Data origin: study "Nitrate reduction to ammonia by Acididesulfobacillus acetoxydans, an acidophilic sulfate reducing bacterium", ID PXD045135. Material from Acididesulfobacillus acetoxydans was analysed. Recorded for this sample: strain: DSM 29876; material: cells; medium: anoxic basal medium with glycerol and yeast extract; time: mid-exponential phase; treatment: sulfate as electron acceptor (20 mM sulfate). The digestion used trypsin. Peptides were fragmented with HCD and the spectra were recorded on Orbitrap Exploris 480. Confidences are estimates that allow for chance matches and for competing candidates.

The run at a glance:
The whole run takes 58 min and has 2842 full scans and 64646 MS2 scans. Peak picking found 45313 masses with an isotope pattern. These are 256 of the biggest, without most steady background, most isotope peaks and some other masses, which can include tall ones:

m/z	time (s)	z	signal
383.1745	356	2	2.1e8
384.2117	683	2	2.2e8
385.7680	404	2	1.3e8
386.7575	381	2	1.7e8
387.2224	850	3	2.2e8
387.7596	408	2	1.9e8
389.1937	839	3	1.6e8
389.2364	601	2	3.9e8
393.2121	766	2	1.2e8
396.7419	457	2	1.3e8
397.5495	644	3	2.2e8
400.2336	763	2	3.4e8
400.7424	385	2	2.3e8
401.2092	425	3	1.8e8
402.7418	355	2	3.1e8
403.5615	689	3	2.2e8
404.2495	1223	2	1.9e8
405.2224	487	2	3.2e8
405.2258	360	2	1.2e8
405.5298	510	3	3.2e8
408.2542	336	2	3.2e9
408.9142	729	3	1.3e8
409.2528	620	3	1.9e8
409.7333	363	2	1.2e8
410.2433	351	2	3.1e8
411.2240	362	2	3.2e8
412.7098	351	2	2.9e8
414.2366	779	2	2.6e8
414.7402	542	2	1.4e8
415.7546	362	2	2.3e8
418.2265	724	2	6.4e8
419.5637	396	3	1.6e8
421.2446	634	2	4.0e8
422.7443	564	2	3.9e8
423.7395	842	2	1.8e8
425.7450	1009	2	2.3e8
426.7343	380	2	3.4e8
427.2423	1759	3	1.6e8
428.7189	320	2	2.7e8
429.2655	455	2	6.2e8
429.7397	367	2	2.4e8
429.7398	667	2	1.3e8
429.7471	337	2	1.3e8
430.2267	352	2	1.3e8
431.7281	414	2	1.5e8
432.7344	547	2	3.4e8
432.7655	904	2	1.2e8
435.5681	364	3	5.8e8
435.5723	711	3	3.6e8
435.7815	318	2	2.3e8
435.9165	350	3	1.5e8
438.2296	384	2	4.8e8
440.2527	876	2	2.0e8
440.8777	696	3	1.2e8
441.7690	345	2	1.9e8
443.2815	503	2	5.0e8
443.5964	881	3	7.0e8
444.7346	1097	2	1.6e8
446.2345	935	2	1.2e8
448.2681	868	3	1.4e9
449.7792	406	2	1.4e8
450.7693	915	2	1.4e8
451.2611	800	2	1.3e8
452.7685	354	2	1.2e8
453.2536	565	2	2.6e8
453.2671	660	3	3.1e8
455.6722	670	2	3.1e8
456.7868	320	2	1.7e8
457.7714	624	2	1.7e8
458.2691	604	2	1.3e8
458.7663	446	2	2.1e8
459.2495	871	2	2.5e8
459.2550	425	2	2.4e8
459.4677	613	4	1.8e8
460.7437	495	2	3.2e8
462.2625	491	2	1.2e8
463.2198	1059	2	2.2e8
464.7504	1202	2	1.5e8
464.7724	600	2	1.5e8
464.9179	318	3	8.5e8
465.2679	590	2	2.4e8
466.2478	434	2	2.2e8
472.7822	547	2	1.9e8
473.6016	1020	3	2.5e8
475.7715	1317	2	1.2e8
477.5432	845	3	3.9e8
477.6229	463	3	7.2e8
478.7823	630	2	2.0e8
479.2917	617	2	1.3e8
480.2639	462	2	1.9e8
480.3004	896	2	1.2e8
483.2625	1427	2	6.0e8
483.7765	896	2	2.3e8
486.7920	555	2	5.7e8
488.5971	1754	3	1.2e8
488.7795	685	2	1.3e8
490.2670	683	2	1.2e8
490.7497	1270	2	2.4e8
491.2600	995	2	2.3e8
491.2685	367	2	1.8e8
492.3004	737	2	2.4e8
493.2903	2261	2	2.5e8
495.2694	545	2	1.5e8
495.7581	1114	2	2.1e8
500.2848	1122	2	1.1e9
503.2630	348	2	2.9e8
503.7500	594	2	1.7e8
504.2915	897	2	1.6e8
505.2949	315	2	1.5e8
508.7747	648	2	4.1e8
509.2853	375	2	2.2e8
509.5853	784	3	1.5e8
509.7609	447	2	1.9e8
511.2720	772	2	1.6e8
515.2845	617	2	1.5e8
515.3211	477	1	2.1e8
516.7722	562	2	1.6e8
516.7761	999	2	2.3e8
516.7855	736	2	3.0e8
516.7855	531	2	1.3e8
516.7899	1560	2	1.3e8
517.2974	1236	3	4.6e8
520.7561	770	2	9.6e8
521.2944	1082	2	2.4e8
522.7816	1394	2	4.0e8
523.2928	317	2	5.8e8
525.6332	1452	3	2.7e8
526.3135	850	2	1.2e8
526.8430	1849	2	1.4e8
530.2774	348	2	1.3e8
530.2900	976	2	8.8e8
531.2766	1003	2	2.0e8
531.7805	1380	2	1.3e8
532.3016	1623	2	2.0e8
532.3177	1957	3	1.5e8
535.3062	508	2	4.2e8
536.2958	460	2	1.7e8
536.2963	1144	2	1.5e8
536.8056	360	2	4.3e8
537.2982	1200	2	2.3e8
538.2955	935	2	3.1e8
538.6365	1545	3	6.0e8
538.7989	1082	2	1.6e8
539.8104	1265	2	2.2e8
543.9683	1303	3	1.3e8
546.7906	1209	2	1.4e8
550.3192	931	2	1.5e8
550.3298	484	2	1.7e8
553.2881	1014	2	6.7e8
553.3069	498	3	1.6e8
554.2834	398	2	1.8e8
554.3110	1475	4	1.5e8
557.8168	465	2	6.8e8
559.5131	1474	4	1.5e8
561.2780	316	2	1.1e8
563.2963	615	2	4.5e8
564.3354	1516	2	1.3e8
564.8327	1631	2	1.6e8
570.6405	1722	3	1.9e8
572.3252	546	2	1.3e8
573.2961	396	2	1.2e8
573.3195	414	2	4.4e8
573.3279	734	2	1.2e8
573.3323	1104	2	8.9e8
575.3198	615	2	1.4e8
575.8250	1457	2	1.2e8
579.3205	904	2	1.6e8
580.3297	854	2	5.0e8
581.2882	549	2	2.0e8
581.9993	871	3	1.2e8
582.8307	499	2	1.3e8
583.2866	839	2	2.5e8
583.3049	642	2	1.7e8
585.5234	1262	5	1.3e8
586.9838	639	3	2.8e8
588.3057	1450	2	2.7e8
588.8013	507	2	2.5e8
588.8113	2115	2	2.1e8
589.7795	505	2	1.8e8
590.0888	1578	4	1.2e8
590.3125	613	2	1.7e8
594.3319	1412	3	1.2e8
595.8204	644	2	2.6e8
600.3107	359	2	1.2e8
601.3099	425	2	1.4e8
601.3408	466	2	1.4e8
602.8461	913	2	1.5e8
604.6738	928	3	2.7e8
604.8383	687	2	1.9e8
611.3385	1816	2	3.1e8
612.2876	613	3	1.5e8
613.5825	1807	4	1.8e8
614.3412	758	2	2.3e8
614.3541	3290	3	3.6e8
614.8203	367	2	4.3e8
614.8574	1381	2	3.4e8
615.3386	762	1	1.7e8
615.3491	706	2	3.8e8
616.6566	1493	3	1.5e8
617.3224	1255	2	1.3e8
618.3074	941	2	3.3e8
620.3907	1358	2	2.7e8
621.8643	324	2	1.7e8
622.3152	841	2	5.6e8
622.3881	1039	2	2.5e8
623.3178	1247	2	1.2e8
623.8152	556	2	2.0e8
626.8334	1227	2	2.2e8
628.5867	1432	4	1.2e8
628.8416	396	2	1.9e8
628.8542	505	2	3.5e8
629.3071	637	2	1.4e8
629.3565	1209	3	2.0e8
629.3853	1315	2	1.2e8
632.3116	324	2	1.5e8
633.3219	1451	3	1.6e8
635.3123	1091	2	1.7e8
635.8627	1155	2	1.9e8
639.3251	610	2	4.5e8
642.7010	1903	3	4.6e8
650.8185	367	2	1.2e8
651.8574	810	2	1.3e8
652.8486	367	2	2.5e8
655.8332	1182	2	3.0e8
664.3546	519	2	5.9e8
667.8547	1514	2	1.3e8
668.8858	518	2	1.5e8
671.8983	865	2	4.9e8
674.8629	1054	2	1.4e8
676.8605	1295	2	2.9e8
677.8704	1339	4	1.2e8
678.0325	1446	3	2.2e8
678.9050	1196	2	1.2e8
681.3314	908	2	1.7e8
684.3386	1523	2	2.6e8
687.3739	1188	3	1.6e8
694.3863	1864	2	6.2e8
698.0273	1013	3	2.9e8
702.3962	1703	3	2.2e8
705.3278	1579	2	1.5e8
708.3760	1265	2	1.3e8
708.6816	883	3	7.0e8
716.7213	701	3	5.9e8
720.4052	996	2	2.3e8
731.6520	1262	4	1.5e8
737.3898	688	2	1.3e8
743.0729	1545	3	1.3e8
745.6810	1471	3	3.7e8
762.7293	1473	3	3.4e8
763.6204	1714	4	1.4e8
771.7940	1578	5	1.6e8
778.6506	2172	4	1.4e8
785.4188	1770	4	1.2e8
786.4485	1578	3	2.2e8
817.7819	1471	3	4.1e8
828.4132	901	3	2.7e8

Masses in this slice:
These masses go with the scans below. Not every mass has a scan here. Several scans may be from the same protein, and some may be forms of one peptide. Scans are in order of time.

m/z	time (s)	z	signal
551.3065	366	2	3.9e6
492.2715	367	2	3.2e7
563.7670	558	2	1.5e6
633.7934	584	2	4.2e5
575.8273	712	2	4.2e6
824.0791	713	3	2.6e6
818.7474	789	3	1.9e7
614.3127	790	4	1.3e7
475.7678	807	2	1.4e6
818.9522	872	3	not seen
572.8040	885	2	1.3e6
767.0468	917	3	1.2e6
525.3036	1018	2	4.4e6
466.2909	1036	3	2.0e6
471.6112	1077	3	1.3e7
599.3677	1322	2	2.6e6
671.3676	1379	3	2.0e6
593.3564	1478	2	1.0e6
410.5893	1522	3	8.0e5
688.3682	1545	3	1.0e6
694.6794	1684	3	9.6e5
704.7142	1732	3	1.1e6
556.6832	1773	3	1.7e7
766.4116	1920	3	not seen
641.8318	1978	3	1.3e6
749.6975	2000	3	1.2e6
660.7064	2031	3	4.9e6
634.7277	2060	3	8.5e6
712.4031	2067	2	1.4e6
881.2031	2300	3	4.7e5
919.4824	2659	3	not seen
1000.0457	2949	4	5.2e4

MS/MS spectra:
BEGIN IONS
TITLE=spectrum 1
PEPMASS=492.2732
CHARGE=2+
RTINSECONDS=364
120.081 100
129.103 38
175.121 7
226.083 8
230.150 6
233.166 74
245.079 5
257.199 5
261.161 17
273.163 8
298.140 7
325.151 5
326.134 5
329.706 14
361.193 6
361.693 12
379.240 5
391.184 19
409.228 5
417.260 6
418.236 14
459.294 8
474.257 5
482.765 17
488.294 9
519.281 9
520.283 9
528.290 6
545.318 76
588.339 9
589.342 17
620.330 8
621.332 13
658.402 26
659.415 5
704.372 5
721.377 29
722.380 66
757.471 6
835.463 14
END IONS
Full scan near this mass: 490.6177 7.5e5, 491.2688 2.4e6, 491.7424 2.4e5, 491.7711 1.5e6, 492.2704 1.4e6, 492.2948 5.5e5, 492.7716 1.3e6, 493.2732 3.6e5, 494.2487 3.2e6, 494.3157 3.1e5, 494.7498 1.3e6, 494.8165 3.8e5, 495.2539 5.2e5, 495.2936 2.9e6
Explained peaks: y1 = 175.121 | y3 = 417.260 | y4 = 488.294 | y5 = 545.318 | y5²⁺ = 273.163 | y6 = 658.402 | y6²⁺ = 329.706 | y7 = 757.471 | y7²⁺ = 379.240 | b3 = 326.134 | y5-NH3 = 528.290 | a3 = 298.140
First choice: [-17.0265]-QDVLGANKR [99%]
Apparently also in the isolation window: FLTTKKED, charge 2, m/z 491.27; its peaks: b2 = 261.161 | y3 = 391.184 | y4 = 519.281 | y5 = 620.330 | y6 = 721.377

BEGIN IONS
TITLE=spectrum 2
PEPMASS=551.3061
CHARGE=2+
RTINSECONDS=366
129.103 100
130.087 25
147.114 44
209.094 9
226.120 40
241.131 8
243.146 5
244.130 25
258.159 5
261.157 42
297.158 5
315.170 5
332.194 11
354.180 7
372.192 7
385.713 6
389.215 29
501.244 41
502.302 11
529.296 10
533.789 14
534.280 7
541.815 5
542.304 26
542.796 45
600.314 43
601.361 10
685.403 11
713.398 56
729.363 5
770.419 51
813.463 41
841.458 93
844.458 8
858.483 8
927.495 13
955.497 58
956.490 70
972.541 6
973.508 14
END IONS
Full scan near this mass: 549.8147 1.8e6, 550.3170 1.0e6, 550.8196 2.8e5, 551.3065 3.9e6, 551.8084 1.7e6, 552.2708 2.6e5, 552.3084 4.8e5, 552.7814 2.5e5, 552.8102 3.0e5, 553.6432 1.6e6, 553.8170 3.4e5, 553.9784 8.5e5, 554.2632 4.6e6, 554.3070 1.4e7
Explained peaks: y1 = 147.114 | y2 = 261.157 | y3 = 332.194 | y4 = 389.215 | y5 = 502.302 | y8 = 844.458 | b2 = 258.159 | b4 = 501.244 | b5 = 600.314 | b6 = 713.398 | b7 = 770.419 | b7²⁺ = 385.713 | b8 = 841.458 | b9 = 955.497 | y1-H2O = 129.103 | y1-NH3 = 130.087 | y2-H2O = 243.146 | y2-NH3 = 244.130 | y3-NH3 = 315.170 | y4-NH3 = 372.192 | b2-NH3 = 241.131 | a6 = 685.403 | a8 = 813.463 | prec-H2O²⁺ = 542.304 | prec-NH3²⁺ = 542.796
First choice: TRQDVLGANK [99%]

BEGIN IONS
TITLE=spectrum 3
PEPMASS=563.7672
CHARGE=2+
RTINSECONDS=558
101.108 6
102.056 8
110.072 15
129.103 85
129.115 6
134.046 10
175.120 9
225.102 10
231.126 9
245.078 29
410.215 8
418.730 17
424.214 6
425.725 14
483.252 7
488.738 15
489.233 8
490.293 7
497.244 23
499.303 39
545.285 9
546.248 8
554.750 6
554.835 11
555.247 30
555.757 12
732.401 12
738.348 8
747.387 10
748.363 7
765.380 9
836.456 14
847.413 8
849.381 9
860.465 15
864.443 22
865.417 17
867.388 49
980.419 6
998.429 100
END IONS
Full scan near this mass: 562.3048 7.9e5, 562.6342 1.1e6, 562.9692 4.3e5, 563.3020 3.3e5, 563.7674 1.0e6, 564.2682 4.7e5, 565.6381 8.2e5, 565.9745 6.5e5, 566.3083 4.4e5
Explained peaks: y1 = 134.046 | y6 = 738.348 | y7 = 867.388 | y8 = 998.429 | b4 = 545.285 | b6 = 765.380 | b7 = 864.443 | b8²⁺ = 497.244 | y2-H2O = 245.078 | y7-H2O = 849.381 | y8-H2O = 980.419 | b7-NH3 = 847.413 | b7-NH3²⁺ = 424.214 | b8-NH3²⁺ = 488.738 | a1 = 101.108 | prec-H2O²⁺ = 554.750 | prec-NH3²⁺ = 555.247 | imm(E) = 102.056 | imm(R) = 129.115
First choice: KMERYGVED [99%]

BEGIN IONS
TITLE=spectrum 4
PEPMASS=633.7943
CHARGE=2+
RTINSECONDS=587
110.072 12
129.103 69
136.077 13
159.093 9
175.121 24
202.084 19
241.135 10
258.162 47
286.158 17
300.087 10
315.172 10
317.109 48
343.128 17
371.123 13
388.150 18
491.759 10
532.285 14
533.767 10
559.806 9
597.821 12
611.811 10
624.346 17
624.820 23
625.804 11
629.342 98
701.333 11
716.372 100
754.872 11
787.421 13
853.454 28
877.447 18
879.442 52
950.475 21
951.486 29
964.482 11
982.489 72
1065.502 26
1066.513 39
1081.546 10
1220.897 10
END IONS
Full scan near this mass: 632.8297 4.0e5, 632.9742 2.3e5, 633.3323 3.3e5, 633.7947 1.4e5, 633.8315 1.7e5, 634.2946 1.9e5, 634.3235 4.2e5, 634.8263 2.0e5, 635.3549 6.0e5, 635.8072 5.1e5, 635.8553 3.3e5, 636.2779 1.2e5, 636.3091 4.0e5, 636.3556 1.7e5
Explained peaks: y1 = 175.121 | y6 = 532.285 | y7 = 629.342 | y7²⁺ = 315.172 | y8 = 716.372 | y9 = 879.442 | y10 = 950.475 | y11 = 1065.502 | b2 = 202.084 | b3 = 317.109 | b4 = 388.150 | b3-NH3 = 300.087 | b4-NH3 = 371.123 | imm(Y) = 136.077
First choice: SNDAYSPGGVSGR [99%]

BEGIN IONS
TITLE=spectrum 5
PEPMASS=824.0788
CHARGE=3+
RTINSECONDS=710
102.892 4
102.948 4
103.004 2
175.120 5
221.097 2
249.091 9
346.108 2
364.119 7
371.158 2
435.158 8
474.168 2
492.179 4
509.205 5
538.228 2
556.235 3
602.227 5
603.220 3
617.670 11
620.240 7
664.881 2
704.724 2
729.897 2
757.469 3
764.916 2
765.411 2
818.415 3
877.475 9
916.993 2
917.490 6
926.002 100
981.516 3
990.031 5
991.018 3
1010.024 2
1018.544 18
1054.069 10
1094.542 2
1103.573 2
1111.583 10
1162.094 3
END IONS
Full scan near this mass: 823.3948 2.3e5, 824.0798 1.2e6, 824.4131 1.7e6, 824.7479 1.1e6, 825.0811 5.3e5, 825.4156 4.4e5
Explained peaks: y1 = 175.120 | y7 = 757.469 | y12²⁺ = 664.881 | y14²⁺ = 764.916 | y16²⁺ = 877.475 | y17²⁺ = 926.002 | y18²⁺ = 990.031 | y19²⁺ = 1018.544 | y20²⁺ = 1054.069 | y21²⁺ = 1111.583 | y22²⁺ = 1162.094 | b2 = 249.091 | b3 = 364.119 | b4 = 435.158 | b5 = 492.179 | b6 = 620.240 | y17-H2O²⁺ = 916.993 | y17-NH3²⁺ = 917.490 | y18-NH3²⁺ = 981.516 | y19-NH3²⁺ = 1010.024 | b3-H2O = 346.108 | b4-CH4SO = 371.158 | b5-H2O = 474.168 | b6-H2O = 602.227 | b6-NH3 = 603.220 | a2 = 221.097 | prec-NH3³⁺ = 818.415 | y14²⁺ M+1 = 765.411
First choice: M[+15.9949]TDAGQPPQAEATRQDVLGANKR [99%]

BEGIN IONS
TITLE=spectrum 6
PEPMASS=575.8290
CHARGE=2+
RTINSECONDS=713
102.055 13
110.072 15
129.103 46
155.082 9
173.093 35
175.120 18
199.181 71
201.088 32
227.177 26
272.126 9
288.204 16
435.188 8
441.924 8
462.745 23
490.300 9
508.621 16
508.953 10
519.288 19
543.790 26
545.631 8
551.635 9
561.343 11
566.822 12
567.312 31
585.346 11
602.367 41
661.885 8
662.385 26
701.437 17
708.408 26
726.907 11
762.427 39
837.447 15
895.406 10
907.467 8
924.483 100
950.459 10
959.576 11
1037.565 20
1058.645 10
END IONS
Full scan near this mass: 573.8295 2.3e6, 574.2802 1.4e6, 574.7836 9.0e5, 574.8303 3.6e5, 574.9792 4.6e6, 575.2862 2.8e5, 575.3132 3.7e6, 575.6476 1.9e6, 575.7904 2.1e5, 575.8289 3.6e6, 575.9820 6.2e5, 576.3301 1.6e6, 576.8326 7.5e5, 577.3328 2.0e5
Explained peaks: y4 = 490.300 | y5 = 561.343 | y6 = 708.408 | y7 = 837.447 | y8 = 924.483 | y8²⁺ = 462.745 | y9 = 1037.565 | y9²⁺ = 519.288 | b2 = 227.177 | y1-H2O = 129.103 | a2 = 199.181 | prec-H2O²⁺ = 566.822 | prec-NH3²⁺ = 567.312 | internal-SEFA = 435.188 | imm(E) = 102.055
First choice: ILSEFAKTNK [99%]

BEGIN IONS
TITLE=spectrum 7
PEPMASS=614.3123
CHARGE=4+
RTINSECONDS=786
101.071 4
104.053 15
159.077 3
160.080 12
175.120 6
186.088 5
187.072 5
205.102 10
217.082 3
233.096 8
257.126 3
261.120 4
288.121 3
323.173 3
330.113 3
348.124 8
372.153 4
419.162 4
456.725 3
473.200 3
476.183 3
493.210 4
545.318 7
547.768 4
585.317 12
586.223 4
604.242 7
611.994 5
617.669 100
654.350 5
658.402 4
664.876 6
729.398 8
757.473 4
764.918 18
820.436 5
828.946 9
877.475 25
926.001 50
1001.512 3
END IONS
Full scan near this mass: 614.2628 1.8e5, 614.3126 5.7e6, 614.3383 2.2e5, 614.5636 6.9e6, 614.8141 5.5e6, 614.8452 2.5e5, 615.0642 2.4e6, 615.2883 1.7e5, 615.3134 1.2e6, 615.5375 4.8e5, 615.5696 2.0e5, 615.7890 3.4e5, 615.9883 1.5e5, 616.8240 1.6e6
Relative to scan 5, this peptide measures about 15.99 Da lighter. The peaks in common include scan 5's y1, y7, y12²⁺, y14²⁺, y16²⁺ and y17²⁺. Shifted by that mass: scan 5's b2 to 233.096, b3 to 348.124, b4 to 419.162, b5 to 476.183, b6 to 604.242.
Explained peaks: y1 = 175.120 | y5 = 545.318 | y6 = 658.402 | y7 = 757.473 | y12²⁺ = 664.876 | y13²⁺ = 729.398 | y14²⁺ = 764.918 | y15²⁺ = 828.946 | y16²⁺ = 877.475 | y16³⁺ = 585.317 | y17²⁺ = 926.001 | y17³⁺ = 617.669 | b2 = 233.096 | b3 = 348.124 | b4 = 419.162 | b5 = 476.183 | b6 = 604.242 | y15-NH3²⁺ = 820.436 | b3-H2O = 330.113 | a2 = 205.102 | internal-DA-CO = 159.077 | internal-GQ = 186.088 | internal-DA = 187.072 | internal-TD = 217.082 | internal-AGQ = 257.126 | internal-TDA = 288.121 | internal-QPP = 323.173 | internal-DAGQ = 372.153 | imm(Q) = 101.071 | imm(M) = 104.053
First choice: MTDAGQPPQAEATRQDVLGANKR [99%]

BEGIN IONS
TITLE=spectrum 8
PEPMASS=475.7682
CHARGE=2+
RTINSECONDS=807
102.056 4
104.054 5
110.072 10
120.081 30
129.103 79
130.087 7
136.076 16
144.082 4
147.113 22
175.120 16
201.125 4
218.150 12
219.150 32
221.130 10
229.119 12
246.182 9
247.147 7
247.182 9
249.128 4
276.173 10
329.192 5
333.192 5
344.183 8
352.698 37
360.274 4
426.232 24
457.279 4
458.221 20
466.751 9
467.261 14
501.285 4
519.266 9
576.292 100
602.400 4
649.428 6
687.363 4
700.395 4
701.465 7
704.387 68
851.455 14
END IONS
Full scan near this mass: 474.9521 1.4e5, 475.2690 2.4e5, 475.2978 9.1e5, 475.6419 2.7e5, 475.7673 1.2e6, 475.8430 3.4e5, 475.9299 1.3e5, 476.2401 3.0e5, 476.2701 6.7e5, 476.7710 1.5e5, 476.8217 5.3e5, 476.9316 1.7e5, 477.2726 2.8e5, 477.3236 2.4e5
Explained peaks: y1 = 175.120 | y3 = 333.192 | y4 = 519.266 | y5 = 576.292 | y6 = 704.387 | y6²⁺ = 352.698 | y7 = 851.455 | y7²⁺ = 426.232 | b2 = 247.147 | b6-H2O = 687.363 | b6-H2O²⁺ = 344.183 | a2 = 219.150 | internal-FK = 276.173 | imm(F) = 120.081
First choice: VFKGWSAR [99%]

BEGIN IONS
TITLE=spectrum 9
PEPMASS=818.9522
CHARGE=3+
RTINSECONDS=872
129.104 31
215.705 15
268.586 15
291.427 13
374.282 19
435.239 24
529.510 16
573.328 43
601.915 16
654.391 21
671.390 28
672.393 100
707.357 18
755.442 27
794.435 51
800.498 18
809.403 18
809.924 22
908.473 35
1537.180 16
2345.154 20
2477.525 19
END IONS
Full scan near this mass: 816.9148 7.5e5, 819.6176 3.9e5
Explained peaks: none made
First choice: unassigned

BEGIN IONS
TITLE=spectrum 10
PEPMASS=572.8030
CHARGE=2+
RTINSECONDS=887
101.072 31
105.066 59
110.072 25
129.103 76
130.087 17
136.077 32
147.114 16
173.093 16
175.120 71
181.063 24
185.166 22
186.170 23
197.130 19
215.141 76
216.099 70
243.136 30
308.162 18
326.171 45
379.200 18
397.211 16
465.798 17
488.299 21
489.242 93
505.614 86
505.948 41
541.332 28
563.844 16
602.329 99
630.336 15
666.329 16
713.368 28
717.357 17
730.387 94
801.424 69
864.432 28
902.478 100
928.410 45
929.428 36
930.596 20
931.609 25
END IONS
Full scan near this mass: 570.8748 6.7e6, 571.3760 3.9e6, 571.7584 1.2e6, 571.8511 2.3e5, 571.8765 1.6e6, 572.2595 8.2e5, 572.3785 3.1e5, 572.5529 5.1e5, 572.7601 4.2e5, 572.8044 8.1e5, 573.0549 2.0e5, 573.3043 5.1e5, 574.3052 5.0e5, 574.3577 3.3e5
Explained peaks: y1 = 175.120 | y4 = 489.242 | y5 = 602.329 | y6 = 730.387 | y7 = 801.424 | y8 = 902.478 | b2 = 243.136 | y6-NH3 = 713.368 | b3-H2O = 326.171 | b4-H2O = 397.211 | a2 = 215.141 | internal-TA = 173.093 | imm(Q) = 101.072
First choice: ELTAQLAQDR [99%]

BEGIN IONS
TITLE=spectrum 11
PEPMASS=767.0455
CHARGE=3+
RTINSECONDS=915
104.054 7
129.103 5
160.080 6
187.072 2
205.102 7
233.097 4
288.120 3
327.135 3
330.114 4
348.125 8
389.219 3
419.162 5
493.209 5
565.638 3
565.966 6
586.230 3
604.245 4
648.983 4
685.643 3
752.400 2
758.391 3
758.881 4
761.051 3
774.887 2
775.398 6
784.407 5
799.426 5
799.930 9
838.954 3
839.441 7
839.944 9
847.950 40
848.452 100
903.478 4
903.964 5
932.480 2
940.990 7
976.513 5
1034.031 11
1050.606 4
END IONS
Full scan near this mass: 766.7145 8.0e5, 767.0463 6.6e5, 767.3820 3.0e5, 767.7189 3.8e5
Explained peaks: y4 = 389.219 | y15²⁺ = 799.930 | y16²⁺ = 848.452 | y18²⁺ = 940.990 | y19²⁺ = 976.513 | y20²⁺ = 1034.031 | b2 = 233.097 | b3 = 348.125 | b4 = 419.162 | b6 = 604.245 | y1-H2O = 129.103 | y16-H2O²⁺ = 839.441 | y16-NH3²⁺ = 839.944 | y17-H2O²⁺ = 903.478 | y17-NH3²⁺ = 903.964 | y18-NH3²⁺ = 932.480 | b3-H2O = 330.114 | b6-H2O = 586.230 | a2 = 205.102 | prec-H2O³⁺ = 761.051 | internal-DA = 187.072 | internal-TDA = 288.120 | imm(M) = 104.054
First choice: MTDAGQPPQAEATRQ[+0.9840]DVLGANK [25%] or MTDAGQPPQ[+0.9840]AEATRQDVLGANK [20%]
Positional isomers that this scan does not fully resolve.

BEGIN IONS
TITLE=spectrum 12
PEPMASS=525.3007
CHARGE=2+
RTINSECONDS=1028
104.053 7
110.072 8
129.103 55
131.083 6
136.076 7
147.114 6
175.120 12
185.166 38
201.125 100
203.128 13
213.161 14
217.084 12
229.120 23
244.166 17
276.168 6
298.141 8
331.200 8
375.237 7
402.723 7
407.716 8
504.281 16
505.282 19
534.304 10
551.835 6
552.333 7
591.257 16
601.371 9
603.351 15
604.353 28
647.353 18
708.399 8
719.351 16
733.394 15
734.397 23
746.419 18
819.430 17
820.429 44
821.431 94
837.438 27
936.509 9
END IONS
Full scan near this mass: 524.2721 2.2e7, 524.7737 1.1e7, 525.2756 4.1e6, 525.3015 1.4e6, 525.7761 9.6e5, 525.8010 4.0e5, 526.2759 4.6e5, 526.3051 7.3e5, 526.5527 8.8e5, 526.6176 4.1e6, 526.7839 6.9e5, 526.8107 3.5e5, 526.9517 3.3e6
Explained peaks: y1 = 147.114 | y2 = 244.166 | y3 = 331.200 | y6 = 708.399 | y7 = 837.438 | y8 = 936.509 | b2 = 213.161 | y1-H2O = 129.103 | y7-H2O = 819.430 | a2 = 185.166 | imm(Y) = 136.076
First choice: IVETIYSPK [99%]

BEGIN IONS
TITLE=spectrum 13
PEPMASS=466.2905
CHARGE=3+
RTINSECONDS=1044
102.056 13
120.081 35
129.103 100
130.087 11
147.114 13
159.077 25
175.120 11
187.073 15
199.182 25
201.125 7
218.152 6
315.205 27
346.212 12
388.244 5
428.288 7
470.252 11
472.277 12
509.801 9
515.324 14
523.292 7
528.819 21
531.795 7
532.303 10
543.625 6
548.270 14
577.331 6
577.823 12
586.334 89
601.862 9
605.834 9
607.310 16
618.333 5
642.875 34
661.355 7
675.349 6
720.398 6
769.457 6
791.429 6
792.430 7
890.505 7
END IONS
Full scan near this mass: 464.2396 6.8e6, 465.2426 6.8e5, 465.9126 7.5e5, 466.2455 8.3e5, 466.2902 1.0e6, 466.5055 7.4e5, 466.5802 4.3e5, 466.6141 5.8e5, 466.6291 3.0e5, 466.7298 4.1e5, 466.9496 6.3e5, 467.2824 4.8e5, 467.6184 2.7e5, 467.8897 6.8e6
Explained peaks: y1 = 147.114 | y2 = 218.152 | y3 = 315.205 | y4 = 428.288 | y5 = 515.324 | b7 = 769.457 | y1-H2O = 129.103 | y1-NH3 = 130.087 | y2-NH3 = 201.125
First choice: AKDKVLNISIPAK [90%]
Apparently also in the isolation window: DAFGTLAIHGTHR, charge 3, m/z 465.91; its peaks: y1 = 175.120 | b2 = 187.073 | y4 = 470.252 | y5 = 607.310 | y6 = 720.398 | y7 = 791.429

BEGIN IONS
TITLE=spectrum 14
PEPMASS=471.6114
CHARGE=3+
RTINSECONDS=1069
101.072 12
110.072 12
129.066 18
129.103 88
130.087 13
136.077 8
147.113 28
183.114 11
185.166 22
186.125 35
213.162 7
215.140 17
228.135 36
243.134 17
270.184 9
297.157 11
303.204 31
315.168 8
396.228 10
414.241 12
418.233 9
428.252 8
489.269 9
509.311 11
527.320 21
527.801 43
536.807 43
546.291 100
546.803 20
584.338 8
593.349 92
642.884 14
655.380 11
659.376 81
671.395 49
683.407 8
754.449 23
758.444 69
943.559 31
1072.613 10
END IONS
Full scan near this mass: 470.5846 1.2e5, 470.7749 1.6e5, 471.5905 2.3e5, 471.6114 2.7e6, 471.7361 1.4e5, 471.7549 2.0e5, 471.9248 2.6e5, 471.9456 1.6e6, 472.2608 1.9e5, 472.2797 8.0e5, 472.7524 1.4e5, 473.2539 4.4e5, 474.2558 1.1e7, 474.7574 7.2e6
Explained peaks: y1 = 147.113 | y3 = 303.204 | y4 = 418.233 | y5 = 489.269 | y6 = 546.291 | y7 = 659.376 | y8 = 758.444 | y10 = 943.559 | y11 = 1072.613 | y11²⁺ = 536.807 | y12²⁺ = 593.349 | y13²⁺ = 642.884 | y14²⁺ = 671.395 | b2 = 129.066 | b3 = 228.135 | b7 = 655.380 | b8 = 754.449 | y1-H2O = 129.103 | y1-NH3 = 130.087 | y11-H2O²⁺ = 527.801 | y12-H2O²⁺ = 584.338 | b12-H2O²⁺ = 546.803 | a2 = 101.072 | internal-VL-CO = 185.166 | internal-GK = 186.125 | internal-VL = 213.162 | internal-LE-CO = 215.140 | internal-LE = 243.134 | internal-GVL = 270.184 | internal-EGK-H2O = 297.157 | internal-EGK = 315.168 | internal-LEGK = 428.252
First choice: AGVLEGKVIGADGVK [99%]

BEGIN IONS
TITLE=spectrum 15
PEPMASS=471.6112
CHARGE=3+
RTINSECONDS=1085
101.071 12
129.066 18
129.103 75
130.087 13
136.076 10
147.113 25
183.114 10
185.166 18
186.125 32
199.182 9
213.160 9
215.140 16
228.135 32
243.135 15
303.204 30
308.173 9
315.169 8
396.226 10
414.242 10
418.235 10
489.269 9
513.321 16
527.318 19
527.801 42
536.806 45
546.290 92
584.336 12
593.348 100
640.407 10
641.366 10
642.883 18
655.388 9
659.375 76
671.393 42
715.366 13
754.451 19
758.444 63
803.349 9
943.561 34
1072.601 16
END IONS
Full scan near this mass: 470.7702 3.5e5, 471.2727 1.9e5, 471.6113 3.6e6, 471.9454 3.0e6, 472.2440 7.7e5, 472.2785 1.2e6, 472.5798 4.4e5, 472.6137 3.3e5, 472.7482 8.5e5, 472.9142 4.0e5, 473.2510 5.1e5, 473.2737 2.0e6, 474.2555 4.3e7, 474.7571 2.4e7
Same precursor as scan 14 and at about the same time. Shared peaks include scan 14's y7, y8, y10, y11, y11²⁺, y12²⁺, y13²⁺ and y14²⁺.
Explained peaks: y1 = 147.113 | y3 = 303.204 | y4 = 418.235 | y5 = 489.269 | y6 = 546.290 | y7 = 659.375 | y8 = 758.444 | y10 = 943.561 | y11 = 1072.601 | y11²⁺ = 536.806 | y12²⁺ = 593.348 | y13²⁺ = 642.883 | y14²⁺ = 671.393 | b2 = 129.066 | b3 = 228.135 | b8 = 754.451 | y1-H2O = 129.103 | y1-NH3 = 130.087 | y7-H2O = 641.366 | y11-H2O²⁺ = 527.801 | a2 = 101.071 | internal-VL-CO = 185.166 | internal-GK = 186.125 | internal-VL = 213.160 | internal-LE-CO = 215.140 | internal-LE = 243.135 | internal-EGK = 315.169
First choice: AGVLEGKVIGADGVK [99%]

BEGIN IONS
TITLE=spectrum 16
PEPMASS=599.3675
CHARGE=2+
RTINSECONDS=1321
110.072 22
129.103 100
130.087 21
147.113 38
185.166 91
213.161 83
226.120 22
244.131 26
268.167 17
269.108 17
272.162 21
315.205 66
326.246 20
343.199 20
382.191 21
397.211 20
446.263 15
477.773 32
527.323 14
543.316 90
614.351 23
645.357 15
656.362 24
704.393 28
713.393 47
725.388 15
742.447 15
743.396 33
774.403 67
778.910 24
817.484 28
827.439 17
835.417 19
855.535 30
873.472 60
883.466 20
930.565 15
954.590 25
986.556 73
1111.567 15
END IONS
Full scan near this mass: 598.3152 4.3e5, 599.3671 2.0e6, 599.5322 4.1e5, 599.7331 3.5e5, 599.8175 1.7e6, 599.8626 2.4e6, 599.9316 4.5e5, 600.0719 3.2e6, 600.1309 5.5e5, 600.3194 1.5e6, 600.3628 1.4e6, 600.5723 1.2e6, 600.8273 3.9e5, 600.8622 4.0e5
Explained peaks: y1 = 147.113 | y3 = 315.205 | y7 = 742.447 | y8 = 855.535 | b2 = 244.131 | b3 = 343.199 | y1-H2O = 129.103 | y1-NH3 = 130.087 | b2-H2O = 226.120
First choice: DKVLNISIPAK [99%]
Apparently also in the isolation window: KIIGDESPMTARPADSLAPGLEK, charge 4, m/z 599.82; its peaks: y4 = 446.263 | b5 = 527.323 | y5 = 543.316 | y6 = 614.351 | b6 = 656.362 | b7 = 743.396

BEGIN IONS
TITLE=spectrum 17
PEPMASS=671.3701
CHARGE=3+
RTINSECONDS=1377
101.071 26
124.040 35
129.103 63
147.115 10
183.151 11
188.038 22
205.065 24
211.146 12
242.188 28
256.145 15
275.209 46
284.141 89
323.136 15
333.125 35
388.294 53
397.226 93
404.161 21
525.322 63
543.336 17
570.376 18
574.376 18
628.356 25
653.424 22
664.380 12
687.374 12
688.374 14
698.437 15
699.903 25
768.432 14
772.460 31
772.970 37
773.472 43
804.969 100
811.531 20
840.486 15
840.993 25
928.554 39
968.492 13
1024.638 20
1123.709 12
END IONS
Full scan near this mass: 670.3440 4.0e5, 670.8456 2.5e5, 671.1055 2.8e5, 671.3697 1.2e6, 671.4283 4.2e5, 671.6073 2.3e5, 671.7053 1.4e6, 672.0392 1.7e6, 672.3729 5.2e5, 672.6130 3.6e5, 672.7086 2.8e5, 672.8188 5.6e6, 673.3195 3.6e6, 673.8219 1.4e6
Explained peaks: y1 = 147.115 | y5 = 570.376 | y6 = 698.437 | y7 = 811.531 | y9 = 1024.638 | y10 = 1123.709 | y12²⁺ = 664.380 | y13²⁺ = 699.903 | y15²⁺ = 804.969 | y16²⁺ = 840.486 | b2 = 205.065 | b3 = 333.125 | b4 = 404.161 | y1-H2O = 129.103 | y15-CH4SO²⁺ = 772.970 | imm(Q) = 101.071 | y15-CH4SO²⁺ M+1 = 773.472 | y16²⁺ M+1 = 840.993
First choice: GM[+15.9949]QAPLAGM[+15.9949]VNVLQGPIRK [99%]

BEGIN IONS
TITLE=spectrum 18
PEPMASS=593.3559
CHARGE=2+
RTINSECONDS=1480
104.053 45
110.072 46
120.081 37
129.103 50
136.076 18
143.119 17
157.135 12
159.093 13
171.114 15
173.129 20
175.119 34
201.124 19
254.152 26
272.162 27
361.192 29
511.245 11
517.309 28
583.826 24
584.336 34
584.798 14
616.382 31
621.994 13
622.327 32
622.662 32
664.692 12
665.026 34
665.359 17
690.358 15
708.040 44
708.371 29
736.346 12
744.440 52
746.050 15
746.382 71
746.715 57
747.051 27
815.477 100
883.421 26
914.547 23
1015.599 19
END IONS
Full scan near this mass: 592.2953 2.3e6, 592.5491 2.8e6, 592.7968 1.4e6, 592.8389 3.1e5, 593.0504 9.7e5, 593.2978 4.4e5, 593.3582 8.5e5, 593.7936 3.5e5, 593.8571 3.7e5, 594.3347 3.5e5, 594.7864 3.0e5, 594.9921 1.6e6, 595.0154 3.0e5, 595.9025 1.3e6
Explained peaks: y1 = 175.119 | y4 = 517.309 | y5 = 616.382 | y6 = 744.440 | y7 = 815.477 | y8 = 914.547 | y9 = 1015.599 | b2 = 171.114 | b3 = 272.162 | b3-H2O = 254.152 | a2 = 143.119
First choice: GLTVAQVTQLR [99%]

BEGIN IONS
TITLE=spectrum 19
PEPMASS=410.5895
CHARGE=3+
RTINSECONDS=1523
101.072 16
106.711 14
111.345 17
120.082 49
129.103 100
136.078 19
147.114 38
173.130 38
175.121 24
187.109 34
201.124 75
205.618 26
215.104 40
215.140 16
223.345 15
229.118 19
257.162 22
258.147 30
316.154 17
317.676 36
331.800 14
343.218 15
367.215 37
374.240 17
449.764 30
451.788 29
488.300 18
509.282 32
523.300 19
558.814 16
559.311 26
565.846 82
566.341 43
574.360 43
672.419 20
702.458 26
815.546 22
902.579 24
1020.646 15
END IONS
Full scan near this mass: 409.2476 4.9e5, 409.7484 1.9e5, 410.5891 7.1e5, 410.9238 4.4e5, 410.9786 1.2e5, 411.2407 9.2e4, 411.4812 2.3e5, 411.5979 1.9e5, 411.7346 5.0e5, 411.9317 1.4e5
Explained peaks: y1 = 147.114 | y3 = 374.240 | y5 = 574.360 | y6 = 702.458 | y7 = 815.546 | y8 = 902.579 | y8²⁺ = 451.788 | y10²⁺ = 565.846 | b2 = 215.104 | y1-H2O = 129.103 | y2-H2O = 257.162 | y2-NH3 = 258.147 | y6-NH3²⁺ = 343.218 | a2 = 187.109 | internal-DLS = 316.154 | imm(Q) = 101.072
First choice: VDLSLKSLVQK [99%]

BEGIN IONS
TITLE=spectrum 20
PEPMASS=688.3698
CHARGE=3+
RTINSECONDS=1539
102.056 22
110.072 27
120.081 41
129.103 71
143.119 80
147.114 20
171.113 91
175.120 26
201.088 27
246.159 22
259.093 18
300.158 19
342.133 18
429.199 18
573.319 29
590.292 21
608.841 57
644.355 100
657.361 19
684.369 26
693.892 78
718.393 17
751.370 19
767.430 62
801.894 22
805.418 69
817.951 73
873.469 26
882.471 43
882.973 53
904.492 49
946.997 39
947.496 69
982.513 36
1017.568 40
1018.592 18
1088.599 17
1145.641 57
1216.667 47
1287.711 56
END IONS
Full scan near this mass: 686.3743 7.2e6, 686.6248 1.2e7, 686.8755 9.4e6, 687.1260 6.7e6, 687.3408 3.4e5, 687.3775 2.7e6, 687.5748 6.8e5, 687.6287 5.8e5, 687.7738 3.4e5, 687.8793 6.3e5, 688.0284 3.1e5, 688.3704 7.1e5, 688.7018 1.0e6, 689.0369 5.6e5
Explained peaks: y1 = 175.120 | y2 = 246.159 | y5 = 590.292 | y6 = 718.393 | y7 = 805.418 | y8 = 904.492 | y9 = 1017.568 | y10 = 1088.599 | y11 = 1145.641 | y11²⁺ = 573.319 | y12 = 1216.667 | y12²⁺ = 608.841 | y13 = 1287.711 | y13²⁺ = 644.355 | y14²⁺ = 693.892 | y15²⁺ = 767.430 | y16²⁺ = 817.951 | y17²⁺ = 882.471 | y18²⁺ = 946.997 | y19²⁺ = 982.513 | b2 = 171.113 | b3 = 300.158 | b4 = 429.199 | y17-H2O²⁺ = 873.469 | a2 = 143.119 | internal-AE = 201.088 | internal-EE = 259.093 | imm(E) = 102.056 | imm(F) = 120.081 | y17²⁺ M+1 = 882.973 | y18²⁺ M+1 = 947.496
First choice: VAEETFVAAGALVSKNTEAR [99%]

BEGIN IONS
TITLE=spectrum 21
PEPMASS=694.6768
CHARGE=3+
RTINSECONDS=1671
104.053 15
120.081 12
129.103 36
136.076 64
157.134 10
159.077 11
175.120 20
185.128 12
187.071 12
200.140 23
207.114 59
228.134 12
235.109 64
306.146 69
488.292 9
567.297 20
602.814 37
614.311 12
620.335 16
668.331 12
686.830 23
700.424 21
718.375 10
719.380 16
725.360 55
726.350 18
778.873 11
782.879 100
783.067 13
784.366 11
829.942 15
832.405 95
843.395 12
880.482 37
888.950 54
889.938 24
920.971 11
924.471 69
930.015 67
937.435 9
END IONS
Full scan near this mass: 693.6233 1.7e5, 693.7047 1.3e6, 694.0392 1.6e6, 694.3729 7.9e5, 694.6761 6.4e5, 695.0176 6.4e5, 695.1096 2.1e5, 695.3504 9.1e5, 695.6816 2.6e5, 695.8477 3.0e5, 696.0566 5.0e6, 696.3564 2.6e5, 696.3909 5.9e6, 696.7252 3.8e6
Explained peaks: y1 = 175.120 | y6 = 700.424 | y11²⁺ = 567.297 | y12²⁺ = 602.814 | y13²⁺ = 668.331 | y14²⁺ = 725.360 | y15²⁺ = 782.879 | y16²⁺ = 832.405 | y17²⁺ = 888.950 | y18²⁺ = 924.471 | b2 = 235.109 | b3 = 306.146 | a2 = 207.114 | internal-AL-CO = 157.134 | internal-DA-CO = 159.077 | internal-AL = 185.128 | internal-DA = 187.071 | internal-NL-CO = 200.140 | internal-NL = 228.134 | imm(M) = 104.053 | imm(F) = 120.081 | imm(Y) = 136.076
First choice: AYALVDNMAGGGFDANLARR [90%]

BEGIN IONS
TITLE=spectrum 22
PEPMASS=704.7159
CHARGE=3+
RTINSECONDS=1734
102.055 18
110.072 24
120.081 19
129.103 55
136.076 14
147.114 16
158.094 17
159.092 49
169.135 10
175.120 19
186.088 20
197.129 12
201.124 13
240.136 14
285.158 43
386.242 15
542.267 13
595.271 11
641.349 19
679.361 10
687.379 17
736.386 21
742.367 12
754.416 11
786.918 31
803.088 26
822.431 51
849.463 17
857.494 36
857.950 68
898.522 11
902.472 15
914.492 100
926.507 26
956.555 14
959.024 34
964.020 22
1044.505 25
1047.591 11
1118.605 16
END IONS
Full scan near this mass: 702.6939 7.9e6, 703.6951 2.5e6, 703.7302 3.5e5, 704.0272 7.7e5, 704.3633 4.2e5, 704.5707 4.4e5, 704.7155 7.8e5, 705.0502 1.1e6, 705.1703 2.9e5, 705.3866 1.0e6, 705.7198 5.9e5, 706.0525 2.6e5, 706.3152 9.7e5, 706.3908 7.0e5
Explained peaks: y1 = 175.120 | y6 = 742.367 | y13²⁺ = 736.386 | y14²⁺ = 786.918 | y15²⁺ = 822.431 | y16²⁺ = 857.950 | y17²⁺ = 914.492 | y18²⁺ = 964.020 | b2 = 186.088 | b3 = 285.158 | a2 = 158.094 | imm(F) = 120.081
First choice: NAVLAATGAAFNRLPMNPQR [90%]

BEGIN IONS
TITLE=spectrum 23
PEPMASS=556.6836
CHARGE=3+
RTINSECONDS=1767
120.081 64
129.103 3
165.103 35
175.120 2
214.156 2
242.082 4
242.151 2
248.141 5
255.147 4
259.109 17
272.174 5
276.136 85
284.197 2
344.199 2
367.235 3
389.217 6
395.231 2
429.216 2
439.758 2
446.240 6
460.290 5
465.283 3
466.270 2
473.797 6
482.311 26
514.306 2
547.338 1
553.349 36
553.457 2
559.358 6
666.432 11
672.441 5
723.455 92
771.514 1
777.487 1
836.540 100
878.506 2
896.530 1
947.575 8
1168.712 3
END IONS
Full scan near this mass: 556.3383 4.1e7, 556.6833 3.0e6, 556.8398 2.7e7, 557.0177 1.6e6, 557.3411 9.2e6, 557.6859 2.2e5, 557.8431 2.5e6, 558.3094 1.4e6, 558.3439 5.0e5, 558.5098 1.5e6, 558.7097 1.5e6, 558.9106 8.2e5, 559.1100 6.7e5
Explained peaks: y1 = 175.120 | y4 = 460.290 | y5 = 559.358 | y6 = 672.441 | y7 = 771.514 | y11 = 1168.712 | y15²⁺ = 777.487 | b9 = 896.530 | b9-H2O = 878.506 | b9-H2O²⁺ = 439.758
First choice: LSGLKPNVSVLVATIR as its M+1 isotope [90%]
Apparently also in the isolation window: FQIGIAPLPR, charge 2, m/z 556.34; its peaks: y2 = 272.174 | b2 = 276.136 | b4 = 446.240 | y4 = 482.311 | y5 = 553.349 | y6 = 666.432 | y7 = 723.455 | y8 = 836.540

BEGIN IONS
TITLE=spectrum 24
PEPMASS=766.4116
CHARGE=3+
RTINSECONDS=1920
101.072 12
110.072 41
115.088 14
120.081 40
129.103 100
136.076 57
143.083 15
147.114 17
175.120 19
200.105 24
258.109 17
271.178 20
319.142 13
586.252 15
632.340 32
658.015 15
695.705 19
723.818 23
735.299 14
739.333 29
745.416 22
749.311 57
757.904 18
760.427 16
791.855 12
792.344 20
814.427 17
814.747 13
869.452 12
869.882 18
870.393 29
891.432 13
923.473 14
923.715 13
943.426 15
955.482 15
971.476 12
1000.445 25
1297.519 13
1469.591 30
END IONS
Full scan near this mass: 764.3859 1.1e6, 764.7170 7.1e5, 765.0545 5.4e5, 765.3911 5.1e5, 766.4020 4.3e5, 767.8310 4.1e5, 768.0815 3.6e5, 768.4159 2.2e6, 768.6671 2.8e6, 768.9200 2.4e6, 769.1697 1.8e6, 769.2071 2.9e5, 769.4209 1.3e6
Explained peaks: none made
First choice: not identified

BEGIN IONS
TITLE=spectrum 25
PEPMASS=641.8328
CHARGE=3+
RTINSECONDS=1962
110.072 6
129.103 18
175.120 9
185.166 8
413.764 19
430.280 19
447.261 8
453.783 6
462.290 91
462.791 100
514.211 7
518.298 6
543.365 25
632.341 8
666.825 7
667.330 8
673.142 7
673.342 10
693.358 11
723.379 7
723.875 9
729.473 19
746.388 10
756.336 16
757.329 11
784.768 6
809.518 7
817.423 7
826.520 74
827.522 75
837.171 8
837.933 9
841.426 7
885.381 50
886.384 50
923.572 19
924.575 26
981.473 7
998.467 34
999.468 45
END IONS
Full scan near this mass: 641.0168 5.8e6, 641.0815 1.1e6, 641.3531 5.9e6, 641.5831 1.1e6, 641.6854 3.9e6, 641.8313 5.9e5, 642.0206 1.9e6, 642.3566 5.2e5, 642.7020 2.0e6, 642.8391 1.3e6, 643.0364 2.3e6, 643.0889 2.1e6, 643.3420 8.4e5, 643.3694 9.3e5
Explained peaks: none made
First choice: unknown
Seems to contain ions of: SASMHELELPPSVLAIAR, charge 3, m/z 641.02; its peaks: y1 = 175.120 | y4 = 430.280 | b5 = 514.211 | y5 = 543.365 | b7 = 756.336 | y8 = 826.520 | b8 = 885.381 | y9 = 923.572 | b9 = 998.467

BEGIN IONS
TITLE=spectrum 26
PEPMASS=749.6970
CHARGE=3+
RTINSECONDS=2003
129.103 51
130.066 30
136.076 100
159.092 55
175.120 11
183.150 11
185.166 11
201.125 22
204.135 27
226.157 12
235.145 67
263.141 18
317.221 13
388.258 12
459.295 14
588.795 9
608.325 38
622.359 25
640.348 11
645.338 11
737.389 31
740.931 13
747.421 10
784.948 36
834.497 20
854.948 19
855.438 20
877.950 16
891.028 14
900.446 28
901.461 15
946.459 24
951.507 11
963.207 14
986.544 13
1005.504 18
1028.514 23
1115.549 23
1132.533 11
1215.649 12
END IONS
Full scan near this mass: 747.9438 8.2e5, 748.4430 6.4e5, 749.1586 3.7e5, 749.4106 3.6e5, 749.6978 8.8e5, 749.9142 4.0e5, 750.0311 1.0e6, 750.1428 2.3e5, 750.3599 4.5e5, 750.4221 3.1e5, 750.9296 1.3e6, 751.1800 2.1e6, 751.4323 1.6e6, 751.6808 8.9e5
Explained peaks: y2 = 204.135 | y3 = 317.221 | y4 = 388.258 | y5 = 459.295 | y6 = 622.359 | y7 = 737.389 | y8 = 900.446 | y10 = 1028.514 | y11 = 1115.549 | y16²⁺ = 877.950 | b2 = 263.141 | b8 = 946.459 | b9 = 1132.533 | y1-H2O = 129.103 | a2 = 235.145 | internal-PK = 226.157 | internal-PKDLW = 640.348 | imm(Y) = 136.076 | imm(W) = 159.092
First choice: YVDDPKDLWSGAYDYAAIGK [99%]

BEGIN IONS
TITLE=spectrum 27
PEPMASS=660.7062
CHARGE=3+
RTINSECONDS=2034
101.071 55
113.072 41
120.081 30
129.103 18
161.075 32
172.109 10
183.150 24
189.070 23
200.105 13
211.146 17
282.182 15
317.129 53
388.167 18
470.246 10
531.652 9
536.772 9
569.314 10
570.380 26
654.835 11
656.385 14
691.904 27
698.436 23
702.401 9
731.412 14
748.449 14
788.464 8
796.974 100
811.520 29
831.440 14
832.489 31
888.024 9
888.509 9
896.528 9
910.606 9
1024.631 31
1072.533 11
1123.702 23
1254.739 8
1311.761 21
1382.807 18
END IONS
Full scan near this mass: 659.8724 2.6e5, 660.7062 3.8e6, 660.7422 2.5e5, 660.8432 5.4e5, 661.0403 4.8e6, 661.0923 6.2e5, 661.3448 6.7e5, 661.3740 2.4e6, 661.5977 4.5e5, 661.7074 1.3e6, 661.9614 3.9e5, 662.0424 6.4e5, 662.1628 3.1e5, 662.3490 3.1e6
Against scan 17, this peptide measures about 31.99 Da lighter. The peaks in common include scan 17's y5, y6, y7, y9 and y10.
Explained peaks: y5 = 570.380 | y6 = 698.436 | y7 = 811.520 | y9 = 1024.631 | y10 = 1123.702 | y11 = 1254.739 | y12 = 1311.761 | y12²⁺ = 656.385 | y13 = 1382.807 | y13²⁺ = 691.904 | y14²⁺ = 748.449 | y15²⁺ = 796.974 | y16²⁺ = 832.489 | y17²⁺ = 896.528 | b2 = 189.070 | b3 = 317.129 | b4 = 388.167 | y1-H2O = 129.103 | y15-NH3²⁺ = 788.464 | a2 = 161.075 | internal-QA-CO = 172.109 | internal-PL-CO = 183.150 | internal-QA = 200.105 | internal-PL = 211.146 | internal-APL = 282.182 | internal-PLAGM = 470.246 | internal-PLAGMV = 569.314 | imm(Q) = 101.071
First choice: GMQAPLAGMVNVLQGPIRK [99%]
Apparently also in the isolation window: TRSPFLEKYADLFPEDPMKEVK, charge 4, m/z 660.84; its peaks: b6 = 702.401 | y6 = 731.412 | b7 = 831.440 | y9 = 1072.533

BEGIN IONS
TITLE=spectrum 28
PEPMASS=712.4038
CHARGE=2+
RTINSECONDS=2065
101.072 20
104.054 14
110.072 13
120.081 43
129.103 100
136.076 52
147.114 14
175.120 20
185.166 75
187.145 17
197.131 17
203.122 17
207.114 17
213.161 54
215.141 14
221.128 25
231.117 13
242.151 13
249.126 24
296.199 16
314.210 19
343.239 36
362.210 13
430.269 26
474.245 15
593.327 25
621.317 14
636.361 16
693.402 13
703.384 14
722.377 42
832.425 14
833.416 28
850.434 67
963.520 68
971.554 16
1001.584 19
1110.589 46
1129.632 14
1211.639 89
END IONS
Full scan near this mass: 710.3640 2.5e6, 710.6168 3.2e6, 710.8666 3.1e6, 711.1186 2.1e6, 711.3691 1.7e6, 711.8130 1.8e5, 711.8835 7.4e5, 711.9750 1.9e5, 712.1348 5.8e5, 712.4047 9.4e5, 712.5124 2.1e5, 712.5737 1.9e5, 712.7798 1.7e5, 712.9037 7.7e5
Explained peaks: y1 = 147.114 | y3 = 343.239 | y4 = 430.269 | y5 = 593.327 | y6 = 722.377 | y7 = 850.434 | y8 = 963.520 | y9 = 1110.589 | y10 = 1211.639 | b2 = 213.161 | b3 = 314.210 | y1-H2O = 129.103 | y7-H2O = 832.425 | y7-NH3 = 833.416 | b3-H2O = 296.199 | a2 = 185.166 | internal-LT-CO = 187.145 | internal-PV = 197.131 | internal-LT = 215.141 | internal-TF-CO = 221.128 | internal-LQ = 242.151 | internal-TF = 249.126 | internal-LTF = 362.210 | imm(Q) = 101.072 | imm(F) = 120.081 | imm(Y) = 136.076
First choice: VLTFLQEYSPVK [99%]

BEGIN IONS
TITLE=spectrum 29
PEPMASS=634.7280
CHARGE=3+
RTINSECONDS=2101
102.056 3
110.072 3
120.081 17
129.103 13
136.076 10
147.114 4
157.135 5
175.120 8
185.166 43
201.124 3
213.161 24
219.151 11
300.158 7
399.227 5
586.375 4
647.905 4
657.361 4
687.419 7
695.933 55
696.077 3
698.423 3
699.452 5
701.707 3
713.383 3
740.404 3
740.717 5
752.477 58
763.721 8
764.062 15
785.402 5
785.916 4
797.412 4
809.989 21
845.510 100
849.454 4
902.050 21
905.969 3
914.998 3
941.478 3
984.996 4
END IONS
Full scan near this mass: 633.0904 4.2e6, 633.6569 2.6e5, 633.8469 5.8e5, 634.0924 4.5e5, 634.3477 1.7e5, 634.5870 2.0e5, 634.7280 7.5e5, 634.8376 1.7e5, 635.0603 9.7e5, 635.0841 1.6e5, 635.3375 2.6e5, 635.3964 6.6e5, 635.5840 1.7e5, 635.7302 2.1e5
Explained peaks: y1 = 175.120 | y5 = 586.375 | y6 = 699.452 | y12²⁺ = 695.933 | y13²⁺ = 752.477 | y14²⁺ = 809.989 | y15²⁺ = 845.510 | y16²⁺ = 902.050 | b2 = 213.161 | b4 = 399.227 | y12-NH3²⁺ = 687.419 | a2 = 185.166 | internal-LAD = 300.158 | imm(E) = 102.056
First choice: VLADLPPREVLLAQVLR [99%]

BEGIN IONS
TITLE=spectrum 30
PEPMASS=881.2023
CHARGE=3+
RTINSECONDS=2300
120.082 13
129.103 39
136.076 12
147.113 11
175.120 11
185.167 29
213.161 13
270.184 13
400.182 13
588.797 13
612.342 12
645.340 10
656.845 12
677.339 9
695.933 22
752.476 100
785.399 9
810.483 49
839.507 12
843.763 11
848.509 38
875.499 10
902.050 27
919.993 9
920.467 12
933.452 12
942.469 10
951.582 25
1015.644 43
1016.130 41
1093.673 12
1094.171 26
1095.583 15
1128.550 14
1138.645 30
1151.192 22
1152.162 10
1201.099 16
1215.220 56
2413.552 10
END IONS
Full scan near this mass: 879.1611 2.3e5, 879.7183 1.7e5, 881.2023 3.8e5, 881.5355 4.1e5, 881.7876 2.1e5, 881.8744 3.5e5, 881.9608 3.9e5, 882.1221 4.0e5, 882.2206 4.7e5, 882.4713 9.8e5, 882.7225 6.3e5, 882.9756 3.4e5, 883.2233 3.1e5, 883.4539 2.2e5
Against scan 29, this peptide measures about 739.42 Da heavier. Recurring here: scan 29's b2, y1, y12²⁺, y13²⁺ and y16²⁺. Shifted by that mass, divided by the ion's charge: scan 29's b4 to 1138.645 (b12 here), y15²⁺ to 1215.220 (y23²⁺ here).
Explained peaks: y1 = 175.120 | y12²⁺ = 695.933 | y13²⁺ = 752.476 | y16²⁺ = 902.050 | y17²⁺ = 951.582 | y18²⁺ = 1015.644 | y20²⁺ = 1093.673 | y21²⁺ = 1151.192 | y23²⁺ = 1215.220 | y23³⁺ = 810.483 | b2 = 213.161 | b3 = 270.184 | b7 = 612.342 | b9 = 839.507 | b12 = 1138.645 | a2 = 185.167 | y20²⁺ M+1 = 1094.171
First choice: VIGADGVKVLADLPPREVLLAQVLR [90%]

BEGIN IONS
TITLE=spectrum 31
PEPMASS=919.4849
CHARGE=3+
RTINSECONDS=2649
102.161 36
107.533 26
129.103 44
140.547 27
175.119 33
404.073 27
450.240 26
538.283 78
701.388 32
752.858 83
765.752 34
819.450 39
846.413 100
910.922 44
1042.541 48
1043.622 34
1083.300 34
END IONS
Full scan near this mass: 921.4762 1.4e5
Explained peaks: none made
First choice: none found

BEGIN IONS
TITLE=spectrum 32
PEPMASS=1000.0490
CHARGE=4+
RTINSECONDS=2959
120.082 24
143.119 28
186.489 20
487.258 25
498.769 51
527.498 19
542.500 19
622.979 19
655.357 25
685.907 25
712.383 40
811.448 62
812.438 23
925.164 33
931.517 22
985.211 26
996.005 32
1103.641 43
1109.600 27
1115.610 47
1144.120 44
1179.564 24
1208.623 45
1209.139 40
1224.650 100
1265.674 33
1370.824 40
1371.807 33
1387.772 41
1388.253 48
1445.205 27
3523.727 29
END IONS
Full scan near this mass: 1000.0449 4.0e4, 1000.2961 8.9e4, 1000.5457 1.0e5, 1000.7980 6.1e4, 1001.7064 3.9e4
Explained peaks: y10 = 1103.641 | y13 = 1370.824 | y13²⁺ = 685.907 | y18²⁺ = 931.517 | y22²⁺ = 1115.610 | y23²⁺ = 1144.120 | y24²⁺ = 1208.623 | y27³⁺ = 925.164 | b6 = 655.357 | b7 = 712.383 | b8 = 811.448 | b10²⁺ = 498.769 | b11 = 1109.600 | b12 = 1224.650 | internal-PFLE = 487.258 | imm(F) = 120.082
First choice: RAAQEVGVQGLDPFLEGPTAVAFSADPVAPAKILSEFAK [90%]

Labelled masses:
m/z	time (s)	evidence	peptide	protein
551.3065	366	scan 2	TRQDVLGANK	Glycoside hydrolase superfamily (A0A8S0XAI4)
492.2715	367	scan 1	[-17.0265]-QDVLGANKR	Glycoside hydrolase superfamily (A0A8S0XAI4)
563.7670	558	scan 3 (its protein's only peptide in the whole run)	KMERYGVED	RNA polymerase sigma factor 54 interaction domain protein (A0A8S0Y038) (rests on one peptide)
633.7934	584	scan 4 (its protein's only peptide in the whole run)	SNDAYSPGGVSGR	UPF0313 protein CPE1196 (A0A8S0WH78) (rests on one peptide)
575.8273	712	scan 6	ILSEFAKTNK	rplJ
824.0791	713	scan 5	M[+15.9949]TDAGQPPQAEATRQDVLGANKR	Glycoside hydrolase superfamily (A0A8S0XAI4)
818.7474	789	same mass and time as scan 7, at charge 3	MTDAGQPPQAEATRQDVLGANKR	Glycoside hydrolase superfamily (A0A8S0XAI4)
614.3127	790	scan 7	MTDAGQPPQAEATRQDVLGANKR	Glycoside hydrolase superfamily (A0A8S0XAI4)
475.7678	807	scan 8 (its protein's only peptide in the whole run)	VFKGWSAR	Transposase IS200 like (A0A8S0WM01) (rests on one peptide)
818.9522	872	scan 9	not assigned	-
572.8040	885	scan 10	ELTAQLAQDR	DUF881 domain-containing protein (A0A8S0WE76)
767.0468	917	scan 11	MTDAGQPPQAEATRQ[+0.9840]DVLGANK (only a guess)	Glycoside hydrolase superfamily (A0A8S0XAI4), if the peptide is right
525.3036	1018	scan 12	IVETIYSPK	Cobalamin (Vitamin B12)-binding domain protein (A0A8S0XBX1)
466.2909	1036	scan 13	AKDKVLNISIPAK	Glycoside hydrolase superfamily (A0A8S0XAI4)
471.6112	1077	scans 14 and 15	AGVLEGKVIGADGVK	rplJ
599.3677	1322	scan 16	DKVLNISIPAK	Glycoside hydrolase superfamily (A0A8S0XAI4)
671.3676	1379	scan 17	GM[+15.9949]QAPLAGM[+15.9949]VNVLQGPIRK	rplJ
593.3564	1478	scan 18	GLTVAQVTQLR	rplJ
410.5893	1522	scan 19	VDLSLKSLVQK	Glycoside hydrolase superfamily (A0A8S0XAI4)
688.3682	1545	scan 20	VAEETFVAAGALVSKNTEAR	Bacterial transferase hexapeptide (Six repeats) (A0A8S0Y1M0)
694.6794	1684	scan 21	AYALVDNMAGGGFDANLARR	Glycoside hydrolase superfamily (A0A8S0XAI4)
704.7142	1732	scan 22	NAVLAATGAAFNRLPMNPQR	a variant or close relative of Aldehyde oxidase and xanthine dehydrogenase, a/b hammerhead domain protein (A0A8S0W9Z3)
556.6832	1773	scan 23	LSGLKPNVSVLVATIR as its M+1 isotope	fhs
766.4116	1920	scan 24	not assigned	-
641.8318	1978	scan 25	not assigned	-
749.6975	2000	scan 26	YVDDPKDLWSGAYDYAAIGK	Glycoside hydrolase superfamily (A0A8S0XAI4)
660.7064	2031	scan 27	GMQAPLAGMVNVLQGPIRK	rplJ
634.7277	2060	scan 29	VLADLPPREVLLAQVLR	rplJ
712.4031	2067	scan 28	VLTFLQEYSPVK	Cobalamin (Vitamin B12)-binding domain protein (A0A8S0XBX1)
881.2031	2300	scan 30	VIGADGVKVLADLPPREVLLAQVLR	rplJ
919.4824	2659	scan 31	not assigned	-
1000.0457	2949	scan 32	RAAQEVGVQGLDPFLEGPTAVAFSADPVAPAKILSEFAK	rplJ

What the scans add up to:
- Scans 1, 2, 5, 7, 13, 16, 19, 21 and 26: 8 peptides of Glycoside hydrolase superfamily (DEACI_0510, A0A8S0XAI4). These scans cover residues 36-58, 107-117, 122-141 and 196-228 of its 382 residues. Scan 11 may belong here too.
- Scans 6, 14, 15, 17, 18, 27, 29, 30 and 32: 7 peptides of Large ribosomal subunit protein uL10 (rplJ, A0A8S0WWA0). These scans cover residues 31-41, 61-102 and 108-158 of its 172 residues.
- Scans 12 and 28: 2 peptides of Cobalamin (Vitamin B12)-binding domain protein (DEACI_2404, A0A8S0XBX1). These scans cover residues 401-409 and 415-426 of its 496 residues.